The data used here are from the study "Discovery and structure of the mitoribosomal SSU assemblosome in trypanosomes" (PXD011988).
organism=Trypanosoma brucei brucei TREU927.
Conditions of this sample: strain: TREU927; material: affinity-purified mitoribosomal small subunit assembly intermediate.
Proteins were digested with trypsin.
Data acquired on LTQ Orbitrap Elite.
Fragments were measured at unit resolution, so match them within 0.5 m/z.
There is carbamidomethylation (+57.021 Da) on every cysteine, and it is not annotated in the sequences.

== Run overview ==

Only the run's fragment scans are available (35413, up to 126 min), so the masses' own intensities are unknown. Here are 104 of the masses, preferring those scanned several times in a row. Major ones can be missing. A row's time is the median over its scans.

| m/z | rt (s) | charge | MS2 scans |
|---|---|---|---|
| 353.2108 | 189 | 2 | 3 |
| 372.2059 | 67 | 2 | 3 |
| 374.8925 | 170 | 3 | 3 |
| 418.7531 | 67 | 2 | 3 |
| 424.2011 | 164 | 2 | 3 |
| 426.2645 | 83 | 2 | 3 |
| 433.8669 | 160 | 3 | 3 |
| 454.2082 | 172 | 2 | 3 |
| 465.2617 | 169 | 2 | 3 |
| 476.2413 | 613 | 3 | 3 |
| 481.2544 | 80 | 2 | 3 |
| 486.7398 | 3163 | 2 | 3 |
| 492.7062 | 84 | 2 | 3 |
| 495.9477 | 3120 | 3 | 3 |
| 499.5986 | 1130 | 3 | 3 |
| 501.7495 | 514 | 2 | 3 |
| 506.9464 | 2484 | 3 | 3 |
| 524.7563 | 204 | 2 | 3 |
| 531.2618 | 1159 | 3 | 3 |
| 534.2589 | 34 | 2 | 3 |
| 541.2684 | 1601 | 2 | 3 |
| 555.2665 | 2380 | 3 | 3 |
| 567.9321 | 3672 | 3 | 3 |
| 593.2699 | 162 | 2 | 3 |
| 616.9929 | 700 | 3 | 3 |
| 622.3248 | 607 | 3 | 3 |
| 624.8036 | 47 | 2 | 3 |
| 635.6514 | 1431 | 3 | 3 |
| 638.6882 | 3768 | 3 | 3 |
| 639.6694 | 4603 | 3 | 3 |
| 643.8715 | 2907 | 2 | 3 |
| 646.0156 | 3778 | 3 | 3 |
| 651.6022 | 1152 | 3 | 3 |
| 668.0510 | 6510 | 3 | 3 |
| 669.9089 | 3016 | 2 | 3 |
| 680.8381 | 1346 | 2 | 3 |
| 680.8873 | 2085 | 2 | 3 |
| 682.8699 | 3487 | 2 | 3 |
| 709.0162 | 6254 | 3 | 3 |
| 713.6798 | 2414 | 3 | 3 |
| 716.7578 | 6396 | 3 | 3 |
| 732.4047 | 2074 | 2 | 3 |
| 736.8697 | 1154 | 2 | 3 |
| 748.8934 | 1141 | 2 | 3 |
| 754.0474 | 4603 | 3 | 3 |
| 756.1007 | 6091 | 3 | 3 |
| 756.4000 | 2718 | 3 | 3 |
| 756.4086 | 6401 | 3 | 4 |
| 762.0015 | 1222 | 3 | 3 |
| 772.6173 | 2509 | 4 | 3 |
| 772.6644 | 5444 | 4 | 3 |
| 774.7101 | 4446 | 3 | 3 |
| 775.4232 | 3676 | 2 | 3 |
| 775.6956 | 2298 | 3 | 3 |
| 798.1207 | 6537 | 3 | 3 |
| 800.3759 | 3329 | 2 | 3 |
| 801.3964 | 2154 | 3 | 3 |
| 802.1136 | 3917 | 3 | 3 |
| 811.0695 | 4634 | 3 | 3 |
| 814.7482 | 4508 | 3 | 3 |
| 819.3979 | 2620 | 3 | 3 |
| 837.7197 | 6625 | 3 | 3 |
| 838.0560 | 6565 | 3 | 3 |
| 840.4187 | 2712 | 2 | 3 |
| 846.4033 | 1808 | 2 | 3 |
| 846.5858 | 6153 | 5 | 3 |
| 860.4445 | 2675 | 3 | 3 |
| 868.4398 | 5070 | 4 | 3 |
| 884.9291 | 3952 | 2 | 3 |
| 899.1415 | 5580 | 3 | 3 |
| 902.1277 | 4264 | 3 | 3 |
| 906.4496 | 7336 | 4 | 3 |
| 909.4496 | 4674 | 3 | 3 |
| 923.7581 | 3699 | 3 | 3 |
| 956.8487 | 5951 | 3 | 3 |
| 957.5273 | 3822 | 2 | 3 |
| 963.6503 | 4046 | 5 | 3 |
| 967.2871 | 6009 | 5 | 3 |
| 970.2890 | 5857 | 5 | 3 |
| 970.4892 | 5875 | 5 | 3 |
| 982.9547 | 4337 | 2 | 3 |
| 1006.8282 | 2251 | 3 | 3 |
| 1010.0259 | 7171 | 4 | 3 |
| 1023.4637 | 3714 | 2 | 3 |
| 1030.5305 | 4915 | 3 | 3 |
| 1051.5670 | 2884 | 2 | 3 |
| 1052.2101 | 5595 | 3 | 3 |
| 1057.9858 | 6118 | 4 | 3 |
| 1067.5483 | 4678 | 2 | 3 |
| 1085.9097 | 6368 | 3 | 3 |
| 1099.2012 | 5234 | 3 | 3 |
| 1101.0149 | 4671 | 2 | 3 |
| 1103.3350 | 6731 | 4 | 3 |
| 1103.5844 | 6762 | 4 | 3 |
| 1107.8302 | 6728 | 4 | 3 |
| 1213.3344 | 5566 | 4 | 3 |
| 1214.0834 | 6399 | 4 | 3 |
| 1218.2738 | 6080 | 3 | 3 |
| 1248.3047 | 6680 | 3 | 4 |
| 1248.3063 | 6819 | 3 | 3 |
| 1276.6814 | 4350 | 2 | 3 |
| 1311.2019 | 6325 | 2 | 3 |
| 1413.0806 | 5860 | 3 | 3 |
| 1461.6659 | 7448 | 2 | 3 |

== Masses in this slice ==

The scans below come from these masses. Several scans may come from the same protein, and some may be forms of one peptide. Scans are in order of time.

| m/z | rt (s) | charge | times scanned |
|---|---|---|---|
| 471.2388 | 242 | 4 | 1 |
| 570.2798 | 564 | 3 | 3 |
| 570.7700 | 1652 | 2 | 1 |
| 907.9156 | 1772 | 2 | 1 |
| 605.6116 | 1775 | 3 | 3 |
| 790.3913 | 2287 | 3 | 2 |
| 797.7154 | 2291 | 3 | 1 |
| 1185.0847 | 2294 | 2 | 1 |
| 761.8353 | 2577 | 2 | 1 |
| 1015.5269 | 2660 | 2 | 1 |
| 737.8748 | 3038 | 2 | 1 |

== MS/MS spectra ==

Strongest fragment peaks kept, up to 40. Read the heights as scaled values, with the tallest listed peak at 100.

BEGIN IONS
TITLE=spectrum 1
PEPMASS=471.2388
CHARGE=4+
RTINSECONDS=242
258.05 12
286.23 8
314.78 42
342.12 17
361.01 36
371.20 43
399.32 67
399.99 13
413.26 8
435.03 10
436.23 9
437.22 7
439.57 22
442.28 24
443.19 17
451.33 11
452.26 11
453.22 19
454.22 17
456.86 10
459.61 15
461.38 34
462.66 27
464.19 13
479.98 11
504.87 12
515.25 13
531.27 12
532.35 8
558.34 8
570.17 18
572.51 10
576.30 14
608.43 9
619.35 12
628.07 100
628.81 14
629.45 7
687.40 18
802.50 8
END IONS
Explained peaks: 371.20 = y3+ +PVR, 531.27 = y4+ +C, 314.78 = y5++ +P, 462.66 = y8++ +APK, 361.01 = y9+++ +R, 399.32 = y10+++ +D, 342.12 = b3+ +RQG, 558.34 = b5+ +SE, 687.40 = b6+ +E, 802.50 = b7+ +D, 479.98 = b8++ +R, 515.25 = b9++ +A, 628.07 = b11++ or y5+
Candidate: RQGSEEDRAPKPCPVR
Certainty: 99%
Source protein: Uncharacterized protein (Tb11.02.5780, Q384M7)

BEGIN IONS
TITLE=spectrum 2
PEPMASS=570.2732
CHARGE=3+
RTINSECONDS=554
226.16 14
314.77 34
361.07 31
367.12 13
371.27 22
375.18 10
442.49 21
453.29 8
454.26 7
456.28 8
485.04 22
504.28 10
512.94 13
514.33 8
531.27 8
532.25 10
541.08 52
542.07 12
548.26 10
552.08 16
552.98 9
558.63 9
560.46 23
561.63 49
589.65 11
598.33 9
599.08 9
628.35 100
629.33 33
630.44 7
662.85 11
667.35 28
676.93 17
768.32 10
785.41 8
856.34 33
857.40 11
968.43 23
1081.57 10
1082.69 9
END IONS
Compared with scan 1, this peptide measures about 173.13 Da lighter. The peaks in common include that scan's y3+, y4+, y5++ and y9+++.
Explained peaks: 371.27 = y3+ +PVR, 531.27 = y4+ +C, 628.35 = y5+ +P, 314.77 = y5++, 541.08 = y9++, 361.07 = y9+++, 598.33 = y10++ +D, 662.85 = y11++ +E, 442.49 = y11+++, 785.41 = b7+, 856.34 = b8+ +A, 1081.57 = b10+ +PK, 367.12 = b4-H2O+, 768.32 = b7-NH3+ or b14++, 857.40 = b8+ isotope, 1082.69 = b10+ isotope
Candidate: [Gln->pyro-Glu]-QGSEEDRAPKPCPVR
Certainty: 99%
Source protein: Uncharacterized protein (Tb11.02.5780, Q384M7)

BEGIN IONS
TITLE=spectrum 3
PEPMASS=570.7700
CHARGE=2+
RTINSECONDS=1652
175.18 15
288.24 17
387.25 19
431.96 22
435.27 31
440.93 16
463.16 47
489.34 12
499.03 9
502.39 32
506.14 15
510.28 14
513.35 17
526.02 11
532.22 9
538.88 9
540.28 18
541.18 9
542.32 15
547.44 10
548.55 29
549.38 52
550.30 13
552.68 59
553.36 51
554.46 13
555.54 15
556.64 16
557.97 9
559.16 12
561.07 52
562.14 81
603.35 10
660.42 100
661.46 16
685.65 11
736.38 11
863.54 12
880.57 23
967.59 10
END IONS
Explained peaks: 175.18 = y1+ +R, 288.24 = y2+ +L, 387.25 = y3+ +V, 502.39 = y4+ +D, 660.42 = y6+ +SA, 880.57 = y8+ +GY, 440.93 = y8++, 431.96 = y8-H2O++, 463.16 = b4-H2O+, 736.38 = b7-H2O+, 540.28 = a5+, 562.14 = prec-H2O++, 661.46 = y6+ isotope
Candidate: EMGYSADVLR
Certainty: 95%
Source protein: Uncharacterized protein (Tb11.02.5780, Q384M7)

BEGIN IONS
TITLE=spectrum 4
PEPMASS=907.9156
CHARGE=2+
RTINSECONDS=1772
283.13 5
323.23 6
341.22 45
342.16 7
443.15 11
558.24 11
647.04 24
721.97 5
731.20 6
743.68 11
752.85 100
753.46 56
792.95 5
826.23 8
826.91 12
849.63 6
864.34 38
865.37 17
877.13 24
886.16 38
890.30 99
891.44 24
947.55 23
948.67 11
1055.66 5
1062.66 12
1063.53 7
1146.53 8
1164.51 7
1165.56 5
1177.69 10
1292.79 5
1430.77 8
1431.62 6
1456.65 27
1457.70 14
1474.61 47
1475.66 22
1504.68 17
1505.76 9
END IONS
Explained peaks: 341.22 = y3+ +PPK, 947.55 = y8+, 1062.66 = y9+ +D, 1177.69 = y10+ +D, 1292.79 = y11+ +D, 647.04 = y11++, 1504.68 = y13+ +PD, 752.85 = y13++, 753.46 = b6+, 1474.61 = b12+, 323.23 = y3-H2O+, 1456.65 = b12-H2O+, 283.13 = a2+, 948.67 = y8+ isotope, 1063.53 = y9+ isotope, 1457.70 = b12-H2O+ isotope, 1475.66 = b12+ isotope, 1505.76 = y13+ isotope
Candidate: YFPDDDDRTFTTPPK
Certainty: 99%
Source protein: Uncharacterized protein (Tb11.02.5780, Q384M7)

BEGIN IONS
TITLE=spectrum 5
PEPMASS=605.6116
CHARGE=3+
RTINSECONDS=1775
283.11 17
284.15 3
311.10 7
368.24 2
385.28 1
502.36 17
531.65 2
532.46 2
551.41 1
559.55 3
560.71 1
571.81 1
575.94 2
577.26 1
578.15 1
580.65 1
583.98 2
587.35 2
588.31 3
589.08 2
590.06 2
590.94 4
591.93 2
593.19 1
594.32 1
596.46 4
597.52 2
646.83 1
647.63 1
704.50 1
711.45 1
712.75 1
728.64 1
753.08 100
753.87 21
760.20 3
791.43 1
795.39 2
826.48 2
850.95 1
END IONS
Explained peaks: 531.65 = y9++, 753.08 = y13++, 502.36 = y13+++, 311.10 = b2+ +YF, 283.11 = a2+
Candidate: YFPDDDDRTFTTPPK
Certainty: 99%
Source protein: Uncharacterized protein (Tb11.02.5780, Q384M7)

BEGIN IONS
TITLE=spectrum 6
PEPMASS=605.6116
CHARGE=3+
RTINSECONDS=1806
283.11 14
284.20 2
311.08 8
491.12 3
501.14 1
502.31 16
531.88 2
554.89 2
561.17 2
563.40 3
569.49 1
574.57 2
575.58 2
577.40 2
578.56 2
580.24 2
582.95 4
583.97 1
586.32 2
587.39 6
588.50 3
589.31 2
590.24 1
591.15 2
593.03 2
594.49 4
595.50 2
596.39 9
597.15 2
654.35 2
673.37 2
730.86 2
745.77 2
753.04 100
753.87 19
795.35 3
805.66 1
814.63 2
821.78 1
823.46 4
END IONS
Same precursor as scan 5. The peaks in common include scan 5's b2+, y13++ and y13+++.
Explained peaks: 753.04 = y13++, 502.31 = y13+++, 311.08 = b2+ +YF, 563.40 = b9++, 283.11 = a2+
Candidate: YFPDDDDRTFTTPPK
Certainty: 75%
Other contenders: something else, 25%
Source protein: Uncharacterized protein (Tb11.02.5780, Q384M7), if the peptide is right

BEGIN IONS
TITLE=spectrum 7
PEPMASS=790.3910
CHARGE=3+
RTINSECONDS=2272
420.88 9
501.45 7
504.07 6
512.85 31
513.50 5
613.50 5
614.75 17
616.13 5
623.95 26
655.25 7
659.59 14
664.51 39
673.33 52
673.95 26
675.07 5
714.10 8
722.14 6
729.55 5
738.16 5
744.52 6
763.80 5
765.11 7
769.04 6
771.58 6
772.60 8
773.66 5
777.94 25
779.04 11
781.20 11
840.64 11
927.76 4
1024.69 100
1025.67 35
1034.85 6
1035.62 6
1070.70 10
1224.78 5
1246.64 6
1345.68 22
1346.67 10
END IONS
Explained peaks: 501.45 = y4+, 840.64 = y7+ +PEI, 420.88 = y7++, 927.76 = y8+ +S, 1024.69 = y9+ +P, 512.85 = y9++, 729.55 = b7+, 1246.64 = b12+, 623.95 = b12++, 1345.68 = b13+ +V, 673.33 = b13++, 722.14 = b14++ +P, 664.51 = b13-H2O++, 1025.67 = y9+ isotope, 1346.67 = b13+ isotope
Candidate: LRGDTGEGDSEEVPSPEILNVR
Certainty: 90%
Source protein: Uncharacterized protein (Tb11.02.5780, Q384M7)

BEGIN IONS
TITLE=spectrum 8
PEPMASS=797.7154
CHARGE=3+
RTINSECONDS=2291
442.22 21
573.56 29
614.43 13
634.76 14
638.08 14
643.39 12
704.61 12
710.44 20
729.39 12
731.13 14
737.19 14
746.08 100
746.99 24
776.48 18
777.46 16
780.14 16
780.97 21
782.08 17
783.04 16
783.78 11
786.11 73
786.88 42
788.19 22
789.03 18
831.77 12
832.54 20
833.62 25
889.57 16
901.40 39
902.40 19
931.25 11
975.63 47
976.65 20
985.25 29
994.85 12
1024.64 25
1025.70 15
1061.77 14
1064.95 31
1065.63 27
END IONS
Explained peaks: 614.43 = y5+, 1024.64 = y9+, 638.08 = y11++ +E[Cation:Na]V, 746.08 = y13++ +SE, 831.77 = y15++ +GD, 975.63 = y18++ +TGE, 1061.77 = y20++ +GD, 442.22 = b4+, 729.39 = b7+ +TGE, 786.11 = b8+ +G, 901.40 = b9+ +D, 634.76 = b12++ +SEE[Cation:Na], 776.48 = b15++ +VPS, 889.57 = b17++ +PE, 902.40 = b9+ isotope, 1025.70 = y9+ isotope
Candidate: LRGDTGEGDSEEVPSPEILNVR and a sodium ion in place of a proton (+21.982 Da), position not fixed by the fragments
Certainty: 40%
Other contenders: something else, 60%
Source protein: Uncharacterized protein (Tb11.02.5780, Q384M7), if the peptide is right

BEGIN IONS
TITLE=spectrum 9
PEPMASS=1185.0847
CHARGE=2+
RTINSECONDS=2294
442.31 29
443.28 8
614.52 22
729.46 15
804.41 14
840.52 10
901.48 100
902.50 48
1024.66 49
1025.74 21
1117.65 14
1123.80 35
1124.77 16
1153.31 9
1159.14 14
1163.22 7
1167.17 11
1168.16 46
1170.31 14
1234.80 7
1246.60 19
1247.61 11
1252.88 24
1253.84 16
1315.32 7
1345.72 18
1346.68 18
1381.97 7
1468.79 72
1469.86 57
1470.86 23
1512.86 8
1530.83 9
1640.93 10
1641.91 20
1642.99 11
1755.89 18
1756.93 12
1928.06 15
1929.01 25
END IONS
Same neutral mass as scan 7, in a different charge state and at about the same time. The peaks in common include scan 7's b7+, b12+, b13+, y7+ and y9+.
Explained peaks: 614.52 = y5+, 840.52 = y7+ +PE, 1024.66 = y9+ +PS, 1123.80 = y10+ +V, 1252.88 = y11+ +E, 1381.97 = y12+ +E, 1468.79 = y13+ +S, 1640.93 = y15+ +GD, 1928.06 = y18+ +TGE, 442.31 = b4+, 729.46 = b7+ +TGE, 901.48 = b9+ +GD, 1117.65 = b11+ +SE, 1246.60 = b12+ +E, 1345.72 = b13+ +V, 1755.89 = b17+, 1234.80 = y11-H2O+, 443.28 = b4+ isotope, 902.50 = b9+ isotope, 1025.74 = y9+ isotope, 1124.77 = y10+ isotope, 1247.61 = b12+ isotope, 1253.84 = y11+ isotope, 1346.68 = b13+ isotope, 1469.86 = y13+ isotope, 1756.93 = b17+ isotope
Candidate: LRGDTGEGDSEEVPSPEILNVR
Certainty: 90%
Source protein: Uncharacterized protein (Tb11.02.5780, Q384M7)

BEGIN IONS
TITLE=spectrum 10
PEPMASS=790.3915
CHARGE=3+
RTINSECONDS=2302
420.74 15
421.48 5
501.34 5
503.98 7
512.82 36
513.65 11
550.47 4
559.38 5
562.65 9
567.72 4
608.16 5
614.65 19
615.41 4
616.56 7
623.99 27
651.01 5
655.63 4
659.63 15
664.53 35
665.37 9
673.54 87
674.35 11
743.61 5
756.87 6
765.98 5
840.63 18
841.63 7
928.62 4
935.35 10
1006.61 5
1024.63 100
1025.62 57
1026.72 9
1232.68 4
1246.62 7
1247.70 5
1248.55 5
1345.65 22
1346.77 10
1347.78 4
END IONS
Same precursor as scan 7. Recurring here: scan 7's b12++, b13+, b13++, y4+, y7+, y7++, y9+ and y9++.
Explained peaks: 501.34 = y4+, 743.61 = y6+ +EI, 840.63 = y7+ +P, 420.74 = y7++, 1024.63 = y9+ +PS, 512.82 = y9++, 562.65 = y10++ +V, 559.38 = b11++, 1246.62 = b12+ +E, 623.99 = b12++, 1345.65 = b13+ +V, 673.54 = b13++, 935.35 = b18++, 1006.61 = y9-H2O+, 550.47 = b11-H2O++, 664.53 = b13-H2O++, 614.65 = y5+ or b12-H2O++, 841.63 = y7+ isotope, 1025.62 = y9+ isotope, 1247.70 = b12+ isotope, 1346.77 = b13+ isotope
Candidate: LRGDTGEGDSEEVPSPEILNVR
Certainty: 90%
Source protein: Uncharacterized protein (Tb11.02.5780, Q384M7)

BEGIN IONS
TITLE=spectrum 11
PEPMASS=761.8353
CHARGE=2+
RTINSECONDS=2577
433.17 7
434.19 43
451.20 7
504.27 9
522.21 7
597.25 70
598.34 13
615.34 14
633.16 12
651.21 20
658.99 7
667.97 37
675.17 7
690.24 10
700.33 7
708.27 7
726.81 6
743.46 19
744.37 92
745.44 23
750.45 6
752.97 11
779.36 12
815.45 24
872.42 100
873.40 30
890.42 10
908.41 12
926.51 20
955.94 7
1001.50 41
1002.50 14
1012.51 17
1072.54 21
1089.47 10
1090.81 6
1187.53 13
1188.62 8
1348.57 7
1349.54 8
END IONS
Explained peaks: 434.19 = y3+ +CVR, 597.25 = y4+ +Y, 744.37 = y5+ +F, 815.45 = y6+ +A, 872.42 = y7+ +G, 1001.50 = y8+ +E, 1072.54 = y9+ +A, 1187.53 = y10+ +D, 667.97 = y11++ +F, 451.20 = b4+, 522.21 = b5+ +A, 651.21 = b6+ +E, 708.27 = b7+ +G, 779.36 = b8+ +A, 926.51 = b9+ +F, 1089.47 = b10+ +Y, 1348.57 = b12+ +CV, 658.99 = y11-H2O++, 433.17 = b4-H2O+, 504.27 = b5-H2O+, 690.24 = b7-H2O+, 908.41 = b9-H2O+, 752.97 = prec-H2O++, 598.34 = y4+ isotope, 745.44 = y5+ isotope, 873.40 = y7+ isotope, 1002.50 = y8+ isotope, 1188.62 = y10+ isotope
Candidate: STFDAEGAFYCVR
Certainty: 99%
Source protein: Uncharacterized protein (Tb11.02.5780, Q384M7)

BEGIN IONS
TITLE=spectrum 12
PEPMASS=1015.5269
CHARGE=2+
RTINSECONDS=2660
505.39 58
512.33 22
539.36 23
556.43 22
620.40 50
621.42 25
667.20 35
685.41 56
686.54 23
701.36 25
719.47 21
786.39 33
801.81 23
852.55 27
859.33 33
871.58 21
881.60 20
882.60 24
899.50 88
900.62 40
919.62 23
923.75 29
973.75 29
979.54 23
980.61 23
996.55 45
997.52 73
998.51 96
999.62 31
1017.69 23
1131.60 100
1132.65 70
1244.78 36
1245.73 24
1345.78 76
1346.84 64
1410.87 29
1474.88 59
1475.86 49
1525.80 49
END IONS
Explained peaks: 505.39 = y4+, 620.40 = y5+ +D, 719.47 = y6+ +V, 919.62 = y8+ +SL, 1131.60 = y10+ +DP, 1244.78 = y11+ +L, 1345.78 = y12+ +T, 1474.88 = y13+ +E, 859.33 = y15++ +NK, 923.75 = y16++ +E, 556.43 = b5+, 685.41 = b6+ +E, 786.39 = b7+ +T, 899.50 = b8+ +L, 1410.87 = b13+, 1525.80 = b14+ +D, 701.36 = y6-H2O+, 539.36 = b5-NH3+, 881.60 = b8-H2O+, 882.60 = b8-NH3+, 996.55 = b9-H2O+, 997.52 = b9-NH3+, 871.58 = a8+, 621.42 = y5+ isotope, 686.54 = b6+ isotope, 900.62 = b8+ isotope, 1132.65 = y10+ isotope, 1245.73 = y11+ isotope, 1346.84 = y12+ isotope, 1475.86 = y13+ isotope
Candidate: ALENKETLDPSLVDWTAK
Certainty: 99%
Source protein: Uncharacterized protein (Tb11.02.5780, Q384M7)

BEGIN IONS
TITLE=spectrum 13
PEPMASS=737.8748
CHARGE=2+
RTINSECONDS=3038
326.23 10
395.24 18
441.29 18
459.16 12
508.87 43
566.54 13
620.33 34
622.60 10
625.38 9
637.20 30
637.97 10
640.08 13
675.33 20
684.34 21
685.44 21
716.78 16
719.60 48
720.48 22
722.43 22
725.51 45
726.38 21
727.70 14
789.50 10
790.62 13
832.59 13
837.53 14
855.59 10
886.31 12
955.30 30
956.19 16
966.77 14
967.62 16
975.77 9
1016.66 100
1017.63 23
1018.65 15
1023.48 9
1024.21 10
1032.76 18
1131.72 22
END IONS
Against scan 12, the neutral mass is about 555.30 Da lighter. Shared peaks include that scan's y5+, y6+ and y10+. Moved by the same mass: scan 12's b13+ to 855.59 (b8+ here).
Explained peaks: 620.33 = y5+, 719.60 = y6+ +V, 832.59 = y7+ +L, 1016.66 = y9+ +PS, 508.87 = y9++, 1131.72 = y10+ +D, 566.54 = y10++, 459.16 = b4+, 855.59 = b8+, 326.23 = b3-H2O+, 441.29 = b4-H2O+, 625.38 = b6-H2O+, 837.53 = b8-H2O+, 720.48 = y6+ isotope, 1017.63 = y9+ isotope
Candidate: ETLDPSLVDWTAK
Certainty: 99%
Source protein: Uncharacterized protein (Tb11.02.5780, Q384M7)

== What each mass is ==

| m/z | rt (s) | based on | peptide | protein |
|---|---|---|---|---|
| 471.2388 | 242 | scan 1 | RQGSEEDRAPKPCPVR | Uncharacterized protein (Q384M7) |
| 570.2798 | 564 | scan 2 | [Gln->pyro-Glu]-QGSEEDRAPKPCPVR | Uncharacterized protein (Q384M7) |
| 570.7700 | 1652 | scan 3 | EMGYSADVLR | Uncharacterized protein (Q384M7) |
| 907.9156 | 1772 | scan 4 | YFPDDDDRTFTTPPK | Uncharacterized protein (Q384M7) |
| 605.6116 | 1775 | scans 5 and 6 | YFPDDDDRTFTTPPK | Uncharacterized protein (Q384M7) |
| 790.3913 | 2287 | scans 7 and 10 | LRGDTGEGDSEEVPSPEILNVR | Uncharacterized protein (Q384M7) |
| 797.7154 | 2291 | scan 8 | LRGDTGEGDSEEVPSPEILNVR + a sodium ion in place of a proton (+21.982 Da) (site open) (only a guess) | Uncharacterized protein (Q384M7), if the peptide is right |
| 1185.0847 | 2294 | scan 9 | LRGDTGEGDSEEVPSPEILNVR | Uncharacterized protein (Q384M7) |
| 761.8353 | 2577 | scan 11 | STFDAEGAFYCVR | Uncharacterized protein (Q384M7) |
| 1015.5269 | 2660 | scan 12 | ALENKETLDPSLVDWTAK | Uncharacterized protein (Q384M7) |
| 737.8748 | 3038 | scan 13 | ETLDPSLVDWTAK | Uncharacterized protein (Q384M7) |

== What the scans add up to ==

- Scans 1, 2, 3, 4, 5, 7, 9, 10, 11, 12 and 13: 8 peptides of Uncharacterized protein (Tb11.02.5780, Q384M7). These scans cover residues 248-302, 334-362 and 387-396 of its 414 residues. Scans 6 and 8 may belong here too.